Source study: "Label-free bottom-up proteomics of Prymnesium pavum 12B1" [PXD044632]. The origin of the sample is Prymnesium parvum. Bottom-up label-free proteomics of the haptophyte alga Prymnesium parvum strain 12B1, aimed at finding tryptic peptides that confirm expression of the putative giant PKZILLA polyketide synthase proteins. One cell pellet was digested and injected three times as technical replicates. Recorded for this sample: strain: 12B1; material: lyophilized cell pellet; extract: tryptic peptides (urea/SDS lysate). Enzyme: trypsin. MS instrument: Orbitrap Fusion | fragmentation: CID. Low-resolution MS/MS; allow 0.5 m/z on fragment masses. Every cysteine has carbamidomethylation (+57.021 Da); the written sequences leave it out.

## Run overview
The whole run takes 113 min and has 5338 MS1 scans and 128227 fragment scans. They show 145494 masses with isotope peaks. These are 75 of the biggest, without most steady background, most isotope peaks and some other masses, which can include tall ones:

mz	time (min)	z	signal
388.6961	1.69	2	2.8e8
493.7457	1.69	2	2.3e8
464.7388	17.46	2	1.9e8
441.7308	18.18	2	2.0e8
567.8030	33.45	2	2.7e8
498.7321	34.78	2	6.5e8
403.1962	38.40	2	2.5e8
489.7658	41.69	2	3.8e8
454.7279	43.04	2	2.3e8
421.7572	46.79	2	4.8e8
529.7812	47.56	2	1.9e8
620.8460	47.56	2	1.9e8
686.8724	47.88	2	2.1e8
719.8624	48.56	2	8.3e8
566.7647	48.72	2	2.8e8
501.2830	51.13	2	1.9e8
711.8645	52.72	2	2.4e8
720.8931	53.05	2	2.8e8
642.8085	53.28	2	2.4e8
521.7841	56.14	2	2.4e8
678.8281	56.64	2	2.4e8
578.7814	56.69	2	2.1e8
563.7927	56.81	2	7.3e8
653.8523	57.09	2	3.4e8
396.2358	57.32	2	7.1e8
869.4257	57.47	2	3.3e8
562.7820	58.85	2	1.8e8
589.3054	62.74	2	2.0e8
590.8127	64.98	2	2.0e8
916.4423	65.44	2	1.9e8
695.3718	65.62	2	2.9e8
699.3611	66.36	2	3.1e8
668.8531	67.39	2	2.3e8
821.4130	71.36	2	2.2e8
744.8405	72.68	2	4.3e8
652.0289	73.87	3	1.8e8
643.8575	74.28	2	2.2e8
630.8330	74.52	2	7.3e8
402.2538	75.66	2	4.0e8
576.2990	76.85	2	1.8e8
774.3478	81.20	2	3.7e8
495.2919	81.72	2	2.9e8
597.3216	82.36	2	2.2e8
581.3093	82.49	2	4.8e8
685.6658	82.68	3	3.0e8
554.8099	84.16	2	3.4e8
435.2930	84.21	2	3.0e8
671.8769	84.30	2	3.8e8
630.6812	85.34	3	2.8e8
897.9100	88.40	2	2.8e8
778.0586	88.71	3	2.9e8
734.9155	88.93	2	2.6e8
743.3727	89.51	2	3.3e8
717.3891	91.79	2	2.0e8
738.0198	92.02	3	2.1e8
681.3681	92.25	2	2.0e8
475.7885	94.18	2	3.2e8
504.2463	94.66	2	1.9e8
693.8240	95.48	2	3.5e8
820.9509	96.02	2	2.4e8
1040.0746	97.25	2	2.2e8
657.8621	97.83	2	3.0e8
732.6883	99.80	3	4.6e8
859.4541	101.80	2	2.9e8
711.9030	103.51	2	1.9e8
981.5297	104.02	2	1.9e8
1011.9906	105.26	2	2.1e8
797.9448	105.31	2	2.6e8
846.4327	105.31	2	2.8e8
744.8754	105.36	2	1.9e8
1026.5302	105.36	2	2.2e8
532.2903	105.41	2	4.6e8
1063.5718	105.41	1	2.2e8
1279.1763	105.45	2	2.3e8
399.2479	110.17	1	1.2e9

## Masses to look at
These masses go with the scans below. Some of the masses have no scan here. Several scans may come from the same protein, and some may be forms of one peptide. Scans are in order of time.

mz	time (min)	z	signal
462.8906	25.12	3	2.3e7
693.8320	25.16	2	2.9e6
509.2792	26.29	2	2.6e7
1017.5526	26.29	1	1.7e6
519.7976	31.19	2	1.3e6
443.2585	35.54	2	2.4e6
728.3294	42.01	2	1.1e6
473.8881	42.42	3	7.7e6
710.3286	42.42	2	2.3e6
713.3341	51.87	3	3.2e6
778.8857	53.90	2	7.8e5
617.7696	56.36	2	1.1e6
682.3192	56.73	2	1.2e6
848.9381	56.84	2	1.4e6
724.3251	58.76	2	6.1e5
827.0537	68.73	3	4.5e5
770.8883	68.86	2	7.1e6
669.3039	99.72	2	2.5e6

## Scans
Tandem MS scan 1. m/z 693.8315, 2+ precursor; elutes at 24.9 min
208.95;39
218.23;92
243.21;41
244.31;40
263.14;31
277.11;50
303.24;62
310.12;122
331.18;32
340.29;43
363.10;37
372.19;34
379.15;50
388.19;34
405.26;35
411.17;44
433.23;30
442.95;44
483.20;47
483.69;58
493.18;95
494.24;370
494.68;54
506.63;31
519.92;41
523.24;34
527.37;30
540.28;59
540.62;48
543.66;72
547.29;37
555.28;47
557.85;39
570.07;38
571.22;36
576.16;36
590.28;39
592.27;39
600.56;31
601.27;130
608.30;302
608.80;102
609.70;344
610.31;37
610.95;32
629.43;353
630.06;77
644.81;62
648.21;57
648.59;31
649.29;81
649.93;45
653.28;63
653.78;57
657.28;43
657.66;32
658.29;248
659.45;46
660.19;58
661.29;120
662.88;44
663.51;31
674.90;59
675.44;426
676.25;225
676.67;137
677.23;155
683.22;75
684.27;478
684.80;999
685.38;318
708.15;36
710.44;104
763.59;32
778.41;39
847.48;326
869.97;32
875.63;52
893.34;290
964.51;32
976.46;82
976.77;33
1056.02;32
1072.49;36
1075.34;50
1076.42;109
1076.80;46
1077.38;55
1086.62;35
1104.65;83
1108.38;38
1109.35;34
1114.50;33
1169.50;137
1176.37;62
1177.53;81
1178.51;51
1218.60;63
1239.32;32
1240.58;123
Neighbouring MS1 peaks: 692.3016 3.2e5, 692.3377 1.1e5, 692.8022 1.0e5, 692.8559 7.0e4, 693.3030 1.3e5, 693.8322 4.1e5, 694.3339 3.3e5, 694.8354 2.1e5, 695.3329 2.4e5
Explained peaks:
218.23: y_2 +AK
331.18: y_3 +L
494.24: y_4 +Y
710.44: y_6 +TD
847.48: y_7 +H
976.46: y_8 +E
1104.65: y_9 +Q
1218.60: y_10 +N
658.29: y_11^2 +P
411.17: b_4
540.28: b_5 +E
778.41: b_7 +HT
893.34: b_8 +D
1169.50: b_10 +YL
1240.58: b_11 +A
1086.62: y_9-H2O
523.24: b_5-NH3
609.70: y_10^2 or y_5
649.29: a_6 or y_11-H2O^2
684.80: precursor-H2O^2
Proposed peptide: APNQEHTDYLAK (0.99)
Protein: Small ribosomal subunit protein uS5 (AB1Y20_004069, A0AB34J8R8)

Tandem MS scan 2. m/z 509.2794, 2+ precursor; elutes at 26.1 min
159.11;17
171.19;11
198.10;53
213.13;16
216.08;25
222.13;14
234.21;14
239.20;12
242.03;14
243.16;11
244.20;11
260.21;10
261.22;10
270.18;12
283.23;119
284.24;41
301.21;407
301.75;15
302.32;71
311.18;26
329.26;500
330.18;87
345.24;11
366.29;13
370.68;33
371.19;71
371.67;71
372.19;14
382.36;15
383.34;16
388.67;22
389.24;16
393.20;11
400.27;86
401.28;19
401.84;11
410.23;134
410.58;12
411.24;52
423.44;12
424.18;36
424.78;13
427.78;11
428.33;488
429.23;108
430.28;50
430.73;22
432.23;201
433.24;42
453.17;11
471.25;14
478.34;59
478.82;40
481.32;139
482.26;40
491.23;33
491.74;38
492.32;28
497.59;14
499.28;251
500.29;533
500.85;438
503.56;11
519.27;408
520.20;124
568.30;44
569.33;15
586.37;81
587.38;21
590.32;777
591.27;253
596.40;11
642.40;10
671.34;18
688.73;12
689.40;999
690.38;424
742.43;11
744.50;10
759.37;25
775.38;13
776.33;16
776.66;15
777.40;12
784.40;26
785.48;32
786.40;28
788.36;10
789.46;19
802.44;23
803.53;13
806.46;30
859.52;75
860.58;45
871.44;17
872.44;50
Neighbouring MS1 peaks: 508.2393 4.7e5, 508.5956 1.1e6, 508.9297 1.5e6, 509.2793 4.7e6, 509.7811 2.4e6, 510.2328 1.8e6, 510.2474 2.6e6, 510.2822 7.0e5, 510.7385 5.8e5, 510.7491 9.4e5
Explained peaks:
432.23: y_4
519.27: y_5 +S
590.32: y_6 +A
689.40: y_7 +V
802.44: y_8 +I
859.52: y_9 +G
216.08: b_3 +GTG
329.26: b_4 +I
428.33: b_5 +V
499.28: b_6 +A
586.37: b_7 +S
784.40: b_9 +PT
785.48: y_8-NH3
198.10: b_3-H2O
311.18: b_4-H2O
410.23: b_5-H2O
481.32: b_6-H2O
568.30: b_7-H2O
301.21: a_4
400.27: a_5
500.29: precursor-H2O^2
429.23: b_5 13C
433.24: y_4 13C
482.26: b_6-H2O 13C
520.20: y_5 13C
569.33: b_7-H2O 13C
587.38: b_7 13C
591.27: y_6 13C
690.38: y_7 13C
803.53: y_8 13C
860.58: y_9 13C
Proposed peptide: GTGIVASPTSK (0.99)
Protein: Small ribosomal subunit protein uS5 (AB1Y20_004069, A0AB34J8R8)

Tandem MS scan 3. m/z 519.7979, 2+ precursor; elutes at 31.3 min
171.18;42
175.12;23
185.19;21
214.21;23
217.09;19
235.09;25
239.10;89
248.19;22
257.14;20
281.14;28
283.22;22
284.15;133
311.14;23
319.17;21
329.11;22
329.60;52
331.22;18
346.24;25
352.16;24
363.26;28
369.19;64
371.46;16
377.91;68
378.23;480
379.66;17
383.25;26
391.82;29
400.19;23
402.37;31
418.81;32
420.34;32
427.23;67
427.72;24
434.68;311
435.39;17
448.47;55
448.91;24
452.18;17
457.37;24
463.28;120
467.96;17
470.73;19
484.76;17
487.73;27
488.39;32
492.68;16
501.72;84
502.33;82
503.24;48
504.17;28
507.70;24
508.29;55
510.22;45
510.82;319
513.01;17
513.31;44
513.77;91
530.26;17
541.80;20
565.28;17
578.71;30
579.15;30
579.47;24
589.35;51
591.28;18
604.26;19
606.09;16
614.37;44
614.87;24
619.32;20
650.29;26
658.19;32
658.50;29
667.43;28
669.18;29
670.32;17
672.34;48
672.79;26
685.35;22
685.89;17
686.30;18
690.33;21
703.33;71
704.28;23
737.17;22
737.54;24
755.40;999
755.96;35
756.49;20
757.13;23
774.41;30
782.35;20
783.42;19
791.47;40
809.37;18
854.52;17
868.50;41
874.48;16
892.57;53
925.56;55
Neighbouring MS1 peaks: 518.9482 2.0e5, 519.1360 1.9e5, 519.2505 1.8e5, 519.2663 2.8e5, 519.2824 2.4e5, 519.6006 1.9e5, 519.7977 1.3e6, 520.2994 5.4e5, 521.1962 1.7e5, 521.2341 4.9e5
Explained peaks:
248.19: y_2 +TK
319.17: y_3 +A
420.34: y_4 +T
658.50: y_6 +HT
755.40: y_7 +P
378.23: y_7^2
868.50: y_8 +L
434.68: y_8^2
925.56: y_9 +G
463.28: y_9^2
171.18: b_2 +IG
284.15: b_3 +L
791.47: b_8
892.57: b_9 +T
363.26: b_4-H2O
510.82: precursor-H2O^2
Proposed peptide: IGLPHTTATK (0.99)
Protein: Small ribosomal subunit protein uS5 (AB1Y20_004069, A0AB34J8R8)

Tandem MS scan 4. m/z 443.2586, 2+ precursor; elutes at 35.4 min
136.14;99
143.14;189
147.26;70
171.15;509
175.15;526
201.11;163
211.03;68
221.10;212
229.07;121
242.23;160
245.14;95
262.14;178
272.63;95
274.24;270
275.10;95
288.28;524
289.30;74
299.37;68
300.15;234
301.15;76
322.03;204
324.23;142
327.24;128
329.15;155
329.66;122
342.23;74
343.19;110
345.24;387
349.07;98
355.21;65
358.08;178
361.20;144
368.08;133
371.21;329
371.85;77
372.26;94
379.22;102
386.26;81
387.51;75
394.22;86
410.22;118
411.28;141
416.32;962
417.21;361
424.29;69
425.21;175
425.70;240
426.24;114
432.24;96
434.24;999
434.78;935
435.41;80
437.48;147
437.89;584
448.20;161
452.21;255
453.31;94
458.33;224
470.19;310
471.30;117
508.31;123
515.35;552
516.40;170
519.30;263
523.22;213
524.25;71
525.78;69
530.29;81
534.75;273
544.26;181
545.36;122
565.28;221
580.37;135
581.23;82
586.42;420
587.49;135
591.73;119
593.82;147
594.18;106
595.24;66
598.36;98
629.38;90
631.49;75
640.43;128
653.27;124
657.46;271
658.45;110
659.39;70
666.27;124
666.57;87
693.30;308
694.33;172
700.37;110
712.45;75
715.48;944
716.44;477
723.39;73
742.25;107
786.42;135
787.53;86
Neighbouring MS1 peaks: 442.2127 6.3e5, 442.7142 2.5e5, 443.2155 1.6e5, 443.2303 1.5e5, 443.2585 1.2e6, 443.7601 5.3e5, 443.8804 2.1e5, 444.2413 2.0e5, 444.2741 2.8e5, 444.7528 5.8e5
Explained peaks:
175.15: y_1 +R
288.28: y_2 +L
416.32: y_3 +Q
515.35: y_4 +V
586.42: y_5 +A
715.48: y_6 +E
786.42: y_7 +A
171.15: b_2 +VA
300.15: b_3 +E
371.21: b_4 +A
470.19: b_5 +V
598.36: b_6 +Q
580.37: b_6-H2O
143.14: a_2
434.24: precursor-H2O^2
417.21: y_3 13C
471.30: b_5 13C
516.40: y_4 13C
587.49: y_5 13C
716.44: y_6 13C
787.53: y_7 13C
Proposed peptide: VAEAVQLR (0.98)
Protein: Ribosomal protein/NADH dehydrogenase domain-containing protein (AB1Y20_003780, A0AB34J5N8)

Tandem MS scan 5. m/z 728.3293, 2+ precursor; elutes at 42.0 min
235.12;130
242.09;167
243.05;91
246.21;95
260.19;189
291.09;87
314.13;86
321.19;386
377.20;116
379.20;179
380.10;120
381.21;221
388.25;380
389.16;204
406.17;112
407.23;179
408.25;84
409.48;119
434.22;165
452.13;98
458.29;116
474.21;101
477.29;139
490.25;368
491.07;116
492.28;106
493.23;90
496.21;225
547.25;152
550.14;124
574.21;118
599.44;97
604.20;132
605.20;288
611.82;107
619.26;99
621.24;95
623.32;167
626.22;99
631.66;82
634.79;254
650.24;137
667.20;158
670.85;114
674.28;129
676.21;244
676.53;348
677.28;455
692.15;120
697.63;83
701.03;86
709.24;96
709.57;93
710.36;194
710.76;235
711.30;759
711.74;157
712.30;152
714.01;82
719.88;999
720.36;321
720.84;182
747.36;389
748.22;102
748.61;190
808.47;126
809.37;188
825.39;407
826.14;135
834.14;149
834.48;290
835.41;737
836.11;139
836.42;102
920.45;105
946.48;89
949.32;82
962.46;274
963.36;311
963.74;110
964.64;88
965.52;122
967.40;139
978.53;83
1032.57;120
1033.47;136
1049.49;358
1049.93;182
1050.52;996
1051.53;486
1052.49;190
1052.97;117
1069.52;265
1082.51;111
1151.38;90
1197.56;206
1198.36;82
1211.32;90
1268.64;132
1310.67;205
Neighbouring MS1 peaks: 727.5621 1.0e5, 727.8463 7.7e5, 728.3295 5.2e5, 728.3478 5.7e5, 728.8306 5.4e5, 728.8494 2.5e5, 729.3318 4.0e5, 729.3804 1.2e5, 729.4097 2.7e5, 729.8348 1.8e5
Explained peaks:
246.21: y_2 +VK
490.25: y_4 +DE
619.26: y_5 +E
676.21: y_6 +G
747.36: y_7 +A
834.48: y_8 +S
962.46: y_9 +Q
1049.49: y_10 +S
260.19: b_3 +TSA
407.23: b_4 +F
709.24: b_7 +SQS
242.09: b_3-H2O
604.20: b_6-H2O
605.20: b_6-NH3
379.20: a_4
491.07: y_4 13C
748.22: y_7 13C
Proposed peptide: TSAFSQSAGEDEVK (0.99)
Protein: (S)-ureidoglycine aminohydrolase cupin domain-containing protein (AB1Y20_018949, A0AB34JTL8)

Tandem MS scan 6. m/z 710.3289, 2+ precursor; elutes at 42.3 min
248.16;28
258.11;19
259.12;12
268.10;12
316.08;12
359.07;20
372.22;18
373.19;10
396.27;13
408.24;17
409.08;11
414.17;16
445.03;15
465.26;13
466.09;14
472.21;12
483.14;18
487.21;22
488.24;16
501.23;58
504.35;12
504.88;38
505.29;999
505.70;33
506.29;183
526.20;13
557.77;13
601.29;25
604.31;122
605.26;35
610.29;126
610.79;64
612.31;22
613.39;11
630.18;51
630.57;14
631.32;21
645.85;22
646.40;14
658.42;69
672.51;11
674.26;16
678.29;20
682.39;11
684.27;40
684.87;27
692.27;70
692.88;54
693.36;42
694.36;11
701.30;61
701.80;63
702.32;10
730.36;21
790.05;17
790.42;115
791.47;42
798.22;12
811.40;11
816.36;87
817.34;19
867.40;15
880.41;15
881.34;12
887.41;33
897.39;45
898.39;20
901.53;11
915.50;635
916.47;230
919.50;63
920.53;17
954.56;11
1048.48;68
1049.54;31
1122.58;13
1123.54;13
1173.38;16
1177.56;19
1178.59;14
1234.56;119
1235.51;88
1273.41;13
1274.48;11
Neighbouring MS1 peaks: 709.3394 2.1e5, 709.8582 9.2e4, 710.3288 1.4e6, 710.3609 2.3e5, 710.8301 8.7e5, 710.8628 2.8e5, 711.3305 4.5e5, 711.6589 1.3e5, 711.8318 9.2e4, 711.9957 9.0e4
Explained peaks:
248.16: y_2 +TK
505.29: y_4 +PC
604.31: y_5 +V
790.42: y_6 +W
919.50: y_7 +E
1048.48: y_8 +E
1234.56: y_10 +GE
501.23: b_5
630.18: b_6 +E
816.36: b_7 +W
915.50: b_8 +V
487.21: y_4-H2O
612.31: b_6-H2O
897.39: b_8-H2O
887.41: a_8
701.30: precursor-H2O^2
605.26: y_5 13C
613.39: b_6-H2O 13C
791.47: y_6 13C
817.34: b_7 13C
916.47: b_8 13C
920.53: y_7 13C
1049.54: y_8 13C
1235.51: y_10 13C
Proposed peptide: GKGEEEWVPCTK (0.99)
Protein: Small ribosomal subunit protein uS5 (AB1Y20_004069, A0AB34J8R8)

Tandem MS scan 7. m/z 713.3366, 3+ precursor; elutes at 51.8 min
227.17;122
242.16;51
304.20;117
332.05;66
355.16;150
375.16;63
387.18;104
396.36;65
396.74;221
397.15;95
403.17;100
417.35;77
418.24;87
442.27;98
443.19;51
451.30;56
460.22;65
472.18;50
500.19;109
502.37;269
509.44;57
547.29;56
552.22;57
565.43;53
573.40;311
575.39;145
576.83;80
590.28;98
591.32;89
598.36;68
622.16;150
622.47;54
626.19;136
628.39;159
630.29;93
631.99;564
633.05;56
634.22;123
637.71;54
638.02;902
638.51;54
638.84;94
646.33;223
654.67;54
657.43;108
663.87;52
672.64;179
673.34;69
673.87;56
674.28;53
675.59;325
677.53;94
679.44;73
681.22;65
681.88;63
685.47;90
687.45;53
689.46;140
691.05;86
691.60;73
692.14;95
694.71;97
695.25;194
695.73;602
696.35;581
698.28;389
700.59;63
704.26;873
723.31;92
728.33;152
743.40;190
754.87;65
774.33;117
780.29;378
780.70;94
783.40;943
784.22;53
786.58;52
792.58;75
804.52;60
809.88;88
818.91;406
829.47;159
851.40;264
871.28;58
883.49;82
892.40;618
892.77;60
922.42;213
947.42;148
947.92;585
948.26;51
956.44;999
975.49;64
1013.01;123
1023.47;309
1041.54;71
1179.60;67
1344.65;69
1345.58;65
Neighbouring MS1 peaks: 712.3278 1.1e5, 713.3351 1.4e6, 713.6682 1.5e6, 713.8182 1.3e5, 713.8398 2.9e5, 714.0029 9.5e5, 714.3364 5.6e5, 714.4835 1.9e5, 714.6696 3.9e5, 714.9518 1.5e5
Explained peaks:
442.27: y_4
657.43: y_6 +SQ
728.33: y_7 +A
829.47: y_8 +T
576.83: y_10^2 +CY
634.22: y_11^2 +D
698.28: y_12^2 +Q
754.87: y_13^2 +I
783.40: y_14^2 +G
818.91: y_15^2 +A
892.40: y_16^2 +M[+15.9949]
956.44: y_17^2 +Q
638.02: y_17^3
1013.01: y_18^2 +L
227.17: b_2 +IL
355.16: b_3 +Q
502.37: b_4 +M[+15.9949]
573.40: b_5 +A
630.29: b_6 +G
743.40: b_7 +I
689.46: y_12-H2O^2
883.49: y_16-H2O^2
646.33: b_11-H2O^2
Proposed peptide: ILQM[+15.9949]AGIQDCYTASQGHTK (0.99)
Protein: Small ribosomal subunit protein uS5 (AB1Y20_004069, A0AB34J8R8)

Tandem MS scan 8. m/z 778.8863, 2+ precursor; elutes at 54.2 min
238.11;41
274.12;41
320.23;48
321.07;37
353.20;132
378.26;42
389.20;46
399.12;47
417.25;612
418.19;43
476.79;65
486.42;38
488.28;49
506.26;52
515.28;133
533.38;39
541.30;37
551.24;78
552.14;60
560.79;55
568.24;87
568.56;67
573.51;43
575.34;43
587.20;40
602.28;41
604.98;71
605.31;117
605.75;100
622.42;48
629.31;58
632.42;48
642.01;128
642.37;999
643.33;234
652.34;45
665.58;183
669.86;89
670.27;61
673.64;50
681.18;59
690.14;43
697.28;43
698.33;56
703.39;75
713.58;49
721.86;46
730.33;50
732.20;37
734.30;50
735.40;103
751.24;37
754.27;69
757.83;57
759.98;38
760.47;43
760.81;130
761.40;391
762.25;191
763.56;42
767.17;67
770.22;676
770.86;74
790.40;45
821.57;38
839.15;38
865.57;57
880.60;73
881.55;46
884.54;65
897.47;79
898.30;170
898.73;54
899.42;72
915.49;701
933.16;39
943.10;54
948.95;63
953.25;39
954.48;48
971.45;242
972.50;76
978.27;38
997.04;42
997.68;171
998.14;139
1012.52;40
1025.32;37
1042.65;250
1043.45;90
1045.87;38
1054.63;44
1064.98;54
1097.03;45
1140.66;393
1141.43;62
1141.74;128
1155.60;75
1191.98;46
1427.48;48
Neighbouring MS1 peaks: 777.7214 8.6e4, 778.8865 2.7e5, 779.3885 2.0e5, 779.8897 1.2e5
Explained peaks:
320.23: y_3 +PGM[+15.9949]
417.25: y_4 +P
642.37: y_6 +PK
884.54: y_8 +NQ
971.45: y_9 +S
1042.65: y_10 +A
1155.60: y_11 +L
515.28: b_6
915.49: b_10
1012.52: b_11 +P
1140.66: b_12 +K
954.48: y_9-NH3
568.24: b_7-H2O
897.47: b_10-H2O
770.22: precursor-H2O^2
418.19: y_4 13C
643.33: y_6 13C
972.50: y_9 13C
Proposed peptide: GGSSLLASNQPKPPGM[+15.9949] (0.99)
Protein: Small ribosomal subunit protein uS5 (AB1Y20_004069, A0AB34J8R8)

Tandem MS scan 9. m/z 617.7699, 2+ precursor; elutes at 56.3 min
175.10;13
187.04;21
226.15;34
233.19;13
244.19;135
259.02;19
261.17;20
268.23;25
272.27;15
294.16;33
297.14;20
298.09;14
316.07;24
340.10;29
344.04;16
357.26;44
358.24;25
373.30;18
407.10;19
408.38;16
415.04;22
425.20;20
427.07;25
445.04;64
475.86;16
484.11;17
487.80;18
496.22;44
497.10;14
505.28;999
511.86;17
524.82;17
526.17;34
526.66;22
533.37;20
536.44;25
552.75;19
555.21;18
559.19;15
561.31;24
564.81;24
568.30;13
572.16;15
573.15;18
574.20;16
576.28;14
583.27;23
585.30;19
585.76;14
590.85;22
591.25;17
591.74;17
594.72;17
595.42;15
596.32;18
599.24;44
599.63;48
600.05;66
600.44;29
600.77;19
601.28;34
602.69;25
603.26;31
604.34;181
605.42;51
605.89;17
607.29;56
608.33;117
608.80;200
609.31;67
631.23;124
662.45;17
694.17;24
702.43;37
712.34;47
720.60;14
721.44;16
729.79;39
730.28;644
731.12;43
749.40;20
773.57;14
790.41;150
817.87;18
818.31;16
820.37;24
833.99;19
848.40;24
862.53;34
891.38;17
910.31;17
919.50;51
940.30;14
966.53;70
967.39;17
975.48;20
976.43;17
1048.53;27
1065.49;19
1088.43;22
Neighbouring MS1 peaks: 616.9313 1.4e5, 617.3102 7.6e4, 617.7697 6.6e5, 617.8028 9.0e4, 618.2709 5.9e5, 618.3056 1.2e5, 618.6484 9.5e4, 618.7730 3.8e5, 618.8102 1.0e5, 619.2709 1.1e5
Compared with scan 6, the neutral mass is about 185.12 Da lighter. The peaks in common include scan 6's y_4, y_5, y_6, y_7 and y_8. Shifted by that mass: that scan's b_5 to 316.07 (b_3 here), b_6 to 445.04 (b_4 here), b_7 to 631.23 (b_5 here), b_8 to 730.28 (b_6 here).
Explained peaks:
505.28: y_4
604.34: y_5 +V
790.41: y_6 +W
919.50: y_7 +E
1048.53: y_8 +E
187.04: b_2 +GE
316.07: b_3 +E
445.04: b_4 +E
631.23: b_5 +W
730.28: b_6 +V
1088.43: b_9 +PCT
427.07: b_4-H2O
712.34: b_6-H2O
603.26: a_5
608.80: precursor-H2O^2
605.42: y_5 13C
731.12: b_6 13C
Proposed peptide: GEEEWVPCTK (0.99)
Protein: Small ribosomal subunit protein uS5 (AB1Y20_004069, A0AB34J8R8)

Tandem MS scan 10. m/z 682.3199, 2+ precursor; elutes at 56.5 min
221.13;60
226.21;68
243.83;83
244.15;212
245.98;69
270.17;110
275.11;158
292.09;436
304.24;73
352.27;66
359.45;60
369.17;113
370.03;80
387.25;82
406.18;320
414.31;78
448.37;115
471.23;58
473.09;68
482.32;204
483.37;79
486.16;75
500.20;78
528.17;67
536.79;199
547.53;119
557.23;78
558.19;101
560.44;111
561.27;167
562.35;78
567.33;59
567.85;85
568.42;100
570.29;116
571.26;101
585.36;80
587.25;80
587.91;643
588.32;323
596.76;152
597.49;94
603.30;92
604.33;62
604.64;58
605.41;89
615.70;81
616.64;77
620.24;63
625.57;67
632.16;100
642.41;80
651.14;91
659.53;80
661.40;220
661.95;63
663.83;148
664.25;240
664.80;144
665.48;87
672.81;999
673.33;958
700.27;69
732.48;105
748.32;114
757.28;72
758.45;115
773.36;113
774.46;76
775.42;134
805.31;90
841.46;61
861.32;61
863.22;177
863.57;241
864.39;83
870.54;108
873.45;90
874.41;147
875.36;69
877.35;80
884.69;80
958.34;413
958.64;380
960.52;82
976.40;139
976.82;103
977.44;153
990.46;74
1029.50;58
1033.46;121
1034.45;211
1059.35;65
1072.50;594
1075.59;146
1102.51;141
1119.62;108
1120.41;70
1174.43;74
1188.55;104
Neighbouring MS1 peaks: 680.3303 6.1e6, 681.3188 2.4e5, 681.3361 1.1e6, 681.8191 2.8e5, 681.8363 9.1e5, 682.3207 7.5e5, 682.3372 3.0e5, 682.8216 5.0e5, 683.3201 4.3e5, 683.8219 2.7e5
Explained peaks:
448.37: y_3 +LCR
547.53: y_4 +V
661.40: y_5 +N
732.48: y_6 +A
861.32: y_7 +E
958.34: y_8 +P
1072.50: y_9 +N
536.79: y_9^2
292.09: b_2 +YQ
406.18: b_3 +N
632.16: b_5 +PE
1029.50: b_9
275.11: b_2-NH3
486.16: b_4-NH3
673.33: precursor-H2O^2
Proposed peptide: YQNPEANVLCR (0.99)
Protein: Ribosomal protein/NADH dehydrogenase domain-containing protein (AB1Y20_003780, A0AB34J5N8)

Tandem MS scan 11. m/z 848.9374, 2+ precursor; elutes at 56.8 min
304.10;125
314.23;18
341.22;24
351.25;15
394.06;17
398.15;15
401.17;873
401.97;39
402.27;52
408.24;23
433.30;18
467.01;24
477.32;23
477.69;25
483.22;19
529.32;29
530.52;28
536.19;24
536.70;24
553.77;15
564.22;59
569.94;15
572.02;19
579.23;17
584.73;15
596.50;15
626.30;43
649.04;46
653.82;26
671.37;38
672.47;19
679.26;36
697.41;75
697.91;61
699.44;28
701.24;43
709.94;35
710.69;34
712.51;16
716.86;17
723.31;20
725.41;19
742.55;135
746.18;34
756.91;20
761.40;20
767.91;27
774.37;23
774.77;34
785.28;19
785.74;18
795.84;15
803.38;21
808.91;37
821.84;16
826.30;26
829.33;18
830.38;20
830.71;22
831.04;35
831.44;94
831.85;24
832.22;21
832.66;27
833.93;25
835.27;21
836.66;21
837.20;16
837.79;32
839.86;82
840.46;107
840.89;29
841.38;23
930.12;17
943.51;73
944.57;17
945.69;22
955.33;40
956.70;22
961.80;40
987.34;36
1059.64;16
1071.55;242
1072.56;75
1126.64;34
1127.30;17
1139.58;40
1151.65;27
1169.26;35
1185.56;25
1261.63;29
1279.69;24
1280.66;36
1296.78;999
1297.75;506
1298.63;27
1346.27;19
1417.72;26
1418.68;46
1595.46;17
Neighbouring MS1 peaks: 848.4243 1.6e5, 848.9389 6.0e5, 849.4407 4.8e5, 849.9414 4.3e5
Explained peaks:
304.10: y_3 +PGM
401.17: y_4 +P
529.32: y_5 +K
626.30: y_6 +P
1139.58: y_11
671.37: b_7
943.51: b_10 +ASN
1071.55: b_11 +Q
1296.78: b_13 +PK
341.22: b_4-NH3
1151.65: b_12-NH3
1279.69: b_13-NH3
742.55: y_15^2 or b_8
839.86: precursor-H2O^2
672.47: b_7 13C
944.57: b_10 13C
1072.56: b_11 13C
1297.75: b_13 13C
Proposed peptide: RGGSSLLASNQPKPPGM (0.99)
Protein: Small ribosomal subunit protein uS5 (AB1Y20_004069, A0AB34J8R8)

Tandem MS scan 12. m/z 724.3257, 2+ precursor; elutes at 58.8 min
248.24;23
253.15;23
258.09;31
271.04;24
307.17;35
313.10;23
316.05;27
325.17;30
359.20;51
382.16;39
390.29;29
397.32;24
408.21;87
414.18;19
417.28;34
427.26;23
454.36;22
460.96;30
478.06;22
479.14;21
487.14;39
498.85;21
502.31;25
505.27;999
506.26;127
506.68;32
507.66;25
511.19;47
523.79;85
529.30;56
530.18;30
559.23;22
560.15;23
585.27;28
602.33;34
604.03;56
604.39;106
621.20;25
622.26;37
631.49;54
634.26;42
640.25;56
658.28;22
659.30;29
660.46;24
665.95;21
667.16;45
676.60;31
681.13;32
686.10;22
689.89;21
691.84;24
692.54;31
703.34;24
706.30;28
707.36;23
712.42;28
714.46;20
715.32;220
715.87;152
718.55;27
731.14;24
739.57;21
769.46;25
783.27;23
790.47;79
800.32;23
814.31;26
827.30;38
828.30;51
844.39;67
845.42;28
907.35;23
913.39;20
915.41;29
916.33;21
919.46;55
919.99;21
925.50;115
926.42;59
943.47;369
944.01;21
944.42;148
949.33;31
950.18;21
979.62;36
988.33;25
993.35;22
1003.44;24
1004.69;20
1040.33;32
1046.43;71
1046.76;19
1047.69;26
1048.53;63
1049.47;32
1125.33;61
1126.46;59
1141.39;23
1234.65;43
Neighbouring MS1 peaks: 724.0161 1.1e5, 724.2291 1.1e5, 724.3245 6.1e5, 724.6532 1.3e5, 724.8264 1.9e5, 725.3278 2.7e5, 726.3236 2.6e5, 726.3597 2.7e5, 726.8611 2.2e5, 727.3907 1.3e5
Compared with scan 6, this peptide measures about 27.99 Da heavier. Shared peaks include that scan's y_2, y_4, y_5, y_6, y_7, y_8 and y_10. Moved by the same mass: scan 6's b_5 to 529.30, b_6 to 658.28, b_7 to 844.39, b_8 to 943.47.
Explained peaks:
248.24: y_2 +TK
408.21: y_3 +C
505.27: y_4 +P
604.39: y_5 +V
790.47: y_6 +W
919.46: y_7 +E
1048.53: y_8 +E
1234.65: y_10 +GE
529.30: b_5
658.28: b_6 +E
844.39: b_7 +W
943.47: b_8 +V
253.15: b_3-H2O
382.16: b_4-H2O
511.19: b_5-H2O
640.25: b_6-H2O
925.50: b_8-H2O
715.32: precursor-H2O^2
506.26: y_4 13C
845.42: b_7 13C
1049.47: y_8 13C
Proposed peptide: [+27.9949]-GKGEEEWVPCTK (0.85)
Protein: Small ribosomal subunit protein uS5 (AB1Y20_004069, A0AB34J8R8)

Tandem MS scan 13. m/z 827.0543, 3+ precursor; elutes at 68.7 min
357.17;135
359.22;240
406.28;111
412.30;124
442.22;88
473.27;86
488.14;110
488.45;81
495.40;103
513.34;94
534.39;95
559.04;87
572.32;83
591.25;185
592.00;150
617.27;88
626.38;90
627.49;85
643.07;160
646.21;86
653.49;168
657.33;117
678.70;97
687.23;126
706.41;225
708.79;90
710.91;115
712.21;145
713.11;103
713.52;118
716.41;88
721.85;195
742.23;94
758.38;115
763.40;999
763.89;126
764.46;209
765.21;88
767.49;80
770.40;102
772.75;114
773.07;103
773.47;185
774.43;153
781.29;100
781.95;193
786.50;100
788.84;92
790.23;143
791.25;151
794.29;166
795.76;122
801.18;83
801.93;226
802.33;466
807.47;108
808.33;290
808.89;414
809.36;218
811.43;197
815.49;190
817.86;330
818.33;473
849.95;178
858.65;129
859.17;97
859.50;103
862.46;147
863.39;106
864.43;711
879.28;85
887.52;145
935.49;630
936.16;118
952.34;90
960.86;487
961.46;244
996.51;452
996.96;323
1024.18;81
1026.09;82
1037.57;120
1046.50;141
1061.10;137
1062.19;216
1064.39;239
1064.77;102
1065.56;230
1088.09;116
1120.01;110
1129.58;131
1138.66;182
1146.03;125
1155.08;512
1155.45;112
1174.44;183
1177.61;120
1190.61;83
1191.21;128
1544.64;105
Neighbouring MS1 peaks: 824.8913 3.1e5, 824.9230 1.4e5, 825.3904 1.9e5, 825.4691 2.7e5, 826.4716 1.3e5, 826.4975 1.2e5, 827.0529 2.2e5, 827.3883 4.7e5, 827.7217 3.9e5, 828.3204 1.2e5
Explained peaks:
406.28: y_4
534.39: y_6 +GA
591.25: y_7 +G
706.41: y_8 +D
763.40: y_9 +G
864.43: y_10 +T
935.49: y_11 +A
1064.39: y_12 +E
1177.61: y_13 +L
653.49: y_14^2 +K
710.91: y_15^2 +D
767.49: y_16^2 +I
960.86: y_20^2
996.51: y_21^2 +A
1062.19: y_22^2 +M
1120.01: y_23^2 +D
1155.08: y_24^2 +A
1190.61: y_25^2 +A
357.17: b_4
1174.44: b_12
773.07: b_15^2 +KLE
808.33: b_16^2 +A
859.17: b_17^2 +T
887.52: b_18^2 +G
1037.57: b_22^2
1088.09: b_23^2 +T
1138.66: b_24^2 +T
802.33: b_25^3 +K
1046.50: y_12-H2O
Proposed peptide: VAADMAGNESIDKLEATGDGGATTKG (0.99)
Protein: Ribosomal protein/NADH dehydrogenase domain-containing protein (AB1Y20_003780, A0AB34J5N8)

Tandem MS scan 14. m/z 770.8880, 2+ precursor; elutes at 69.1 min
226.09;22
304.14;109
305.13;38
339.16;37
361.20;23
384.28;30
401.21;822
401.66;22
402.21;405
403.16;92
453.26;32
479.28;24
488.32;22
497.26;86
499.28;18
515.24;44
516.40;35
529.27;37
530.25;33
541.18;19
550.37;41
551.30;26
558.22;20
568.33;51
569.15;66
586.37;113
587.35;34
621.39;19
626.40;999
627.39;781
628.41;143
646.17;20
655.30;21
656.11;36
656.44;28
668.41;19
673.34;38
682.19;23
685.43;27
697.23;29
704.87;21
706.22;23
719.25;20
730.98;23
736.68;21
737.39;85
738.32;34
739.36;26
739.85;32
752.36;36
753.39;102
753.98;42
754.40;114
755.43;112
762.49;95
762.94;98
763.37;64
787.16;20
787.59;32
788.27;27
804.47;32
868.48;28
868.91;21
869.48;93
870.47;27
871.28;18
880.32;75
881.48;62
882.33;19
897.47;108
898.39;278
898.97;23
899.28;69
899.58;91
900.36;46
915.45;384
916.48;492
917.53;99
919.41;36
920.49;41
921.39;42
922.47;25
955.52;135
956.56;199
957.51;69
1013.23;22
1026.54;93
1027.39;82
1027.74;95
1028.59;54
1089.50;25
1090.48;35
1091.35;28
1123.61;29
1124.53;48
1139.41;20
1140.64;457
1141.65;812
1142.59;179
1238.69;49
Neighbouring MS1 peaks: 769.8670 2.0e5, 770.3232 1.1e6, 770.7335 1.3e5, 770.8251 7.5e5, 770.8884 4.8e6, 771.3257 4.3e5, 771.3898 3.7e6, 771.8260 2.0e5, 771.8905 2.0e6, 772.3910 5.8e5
Against scan 8, this peptide measures about 16.00 Da lighter. Shared peaks include that scan's b_6, b_10 and b_12. Shifted by that mass: scan 8's y_3 to 304.14, y_4 to 401.21, y_6 to 626.40, y_8 to 868.48, y_9 to 955.52.
Explained peaks:
304.14: y_3 +PGM
401.21: y_4 +P
529.27: y_5 +K
626.40: y_6 +P
754.40: y_7 +Q
868.48: y_8 +N
955.52: y_9 +S
1026.54: y_10 +A
515.24: b_6
586.37: b_7 +A
673.34: b_8 +S
915.45: b_10 +NQ
1140.64: b_12 +PK
737.39: y_7-NH3
384.28: b_5-H2O
497.26: b_6-H2O
568.33: b_7-H2O
655.30: b_8-H2O
897.47: b_10-H2O
898.39: b_10-NH3
1123.61: b_12-NH3
587.35: b_7 13C
738.32: y_7-NH3 13C
Proposed peptide: GGSSLLASNQPKPPGM (0.99)
Protein: Small ribosomal subunit protein uS5 (AB1Y20_004069, A0AB34J8R8)

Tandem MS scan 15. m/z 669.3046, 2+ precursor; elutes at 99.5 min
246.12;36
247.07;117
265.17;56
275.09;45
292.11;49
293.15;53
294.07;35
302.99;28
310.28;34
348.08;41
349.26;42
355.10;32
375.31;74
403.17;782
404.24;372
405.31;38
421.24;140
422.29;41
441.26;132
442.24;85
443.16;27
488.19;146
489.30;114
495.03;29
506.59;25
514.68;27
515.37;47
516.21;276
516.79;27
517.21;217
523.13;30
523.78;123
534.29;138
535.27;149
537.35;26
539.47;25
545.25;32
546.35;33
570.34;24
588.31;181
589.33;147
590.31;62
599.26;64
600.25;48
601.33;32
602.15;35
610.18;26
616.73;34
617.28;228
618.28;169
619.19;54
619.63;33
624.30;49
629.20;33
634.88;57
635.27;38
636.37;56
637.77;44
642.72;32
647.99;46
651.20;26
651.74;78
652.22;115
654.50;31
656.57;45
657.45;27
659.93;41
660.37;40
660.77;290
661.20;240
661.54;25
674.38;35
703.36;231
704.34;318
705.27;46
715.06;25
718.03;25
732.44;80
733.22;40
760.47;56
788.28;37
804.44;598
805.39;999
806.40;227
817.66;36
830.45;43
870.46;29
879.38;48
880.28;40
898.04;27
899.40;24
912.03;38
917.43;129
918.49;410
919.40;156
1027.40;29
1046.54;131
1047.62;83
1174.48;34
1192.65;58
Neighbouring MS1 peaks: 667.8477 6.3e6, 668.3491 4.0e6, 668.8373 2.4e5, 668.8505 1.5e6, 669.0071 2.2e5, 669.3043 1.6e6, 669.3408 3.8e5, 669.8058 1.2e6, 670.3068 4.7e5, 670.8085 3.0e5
Explained peaks:
441.26: y_3 +FM[+15.9949]K
588.31: y_4 +F
703.36: y_5 +D
804.44: y_6 +T
917.43: y_7 +I
293.15: b_2 +EY
421.24: b_3 +Q
534.29: b_4 +I
635.27: b_5 +T
570.34: y_4-H2O
275.09: b_2-H2O
403.17: b_3-H2O
516.21: b_4-H2O
617.28: b_5-H2O
732.44: b_6-H2O
879.38: b_7-H2O
1174.48: b_9-NH3
265.17: a_2
422.29: b_3 13C
Proposed peptide: EYQITDFFM[+15.9949]K (0.99)
Protein: Small ribosomal subunit protein uS5 (AB1Y20_004069, A0AB34J8R8)

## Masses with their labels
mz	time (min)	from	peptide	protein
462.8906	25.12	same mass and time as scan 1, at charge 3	APNQEHTDYLAK	Small ribosomal subunit protein uS5 (A0AB34J8R8)
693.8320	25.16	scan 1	APNQEHTDYLAK	Small ribosomal subunit protein uS5 (A0AB34J8R8)
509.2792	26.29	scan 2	GTGIVASPTSK	Small ribosomal subunit protein uS5 (A0AB34J8R8)
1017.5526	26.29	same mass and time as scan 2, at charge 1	GTGIVASPTSK	Small ribosomal subunit protein uS5 (A0AB34J8R8)
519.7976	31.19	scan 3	IGLPHTTATK	Small ribosomal subunit protein uS5 (A0AB34J8R8)
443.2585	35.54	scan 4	VAEAVQLR	Ribosomal protein/NADH dehydrogenase domain-containing protein (A0AB34J5N8)
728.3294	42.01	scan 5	TSAFSQSAGEDEVK	(S)-ureidoglycine aminohydrolase cupin domain-containing protein (A0AB34JTL8)
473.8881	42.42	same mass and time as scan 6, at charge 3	GKGEEEWVPCTK	Small ribosomal subunit protein uS5 (A0AB34J8R8)
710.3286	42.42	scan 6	GKGEEEWVPCTK	Small ribosomal subunit protein uS5 (A0AB34J8R8)
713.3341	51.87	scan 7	ILQM[+15.9949]AGIQDCYTASQGHTK	Small ribosomal subunit protein uS5 (A0AB34J8R8)
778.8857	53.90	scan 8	GGSSLLASNQPKPPGM[+15.9949]	Small ribosomal subunit protein uS5 (A0AB34J8R8)
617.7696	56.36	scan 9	GEEEWVPCTK	Small ribosomal subunit protein uS5 (A0AB34J8R8)
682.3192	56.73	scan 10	YQNPEANVLCR	Ribosomal protein/NADH dehydrogenase domain-containing protein (A0AB34J5N8)
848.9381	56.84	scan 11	RGGSSLLASNQPKPPGM	Small ribosomal subunit protein uS5 (A0AB34J8R8)
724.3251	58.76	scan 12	[+27.9949]-GKGEEEWVPCTK	Small ribosomal subunit protein uS5 (A0AB34J8R8)
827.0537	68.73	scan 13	VAADMAGNESIDKLEATGDGGATTKG	Ribosomal protein/NADH dehydrogenase domain-containing protein (A0AB34J5N8)
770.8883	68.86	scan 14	GGSSLLASNQPKPPGM	Small ribosomal subunit protein uS5 (A0AB34J8R8)
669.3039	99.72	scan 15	EYQITDFFM[+15.9949]K	Small ribosomal subunit protein uS5 (A0AB34J8R8)

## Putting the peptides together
- Scans 1, 2, 3, 6, 7, 8, 9, 11, 12, 14 and 15: 9 peptides of Small ribosomal subunit protein uS5 (AB1Y20_004069, A0AB34J8R8). These scans cover residues 42-53, 78-87, 162-171, 189-199, 201-219, 252-263 and 269-285 of its 285 residues.
- Scans 4, 10 and 13: 3 peptides of Ribosomal protein/NADH dehydrogenase domain-containing protein (AB1Y20_003780, A0AB34J5N8). These scans cover residues 96-106, 153-160 and 233-258 of its 258 residues.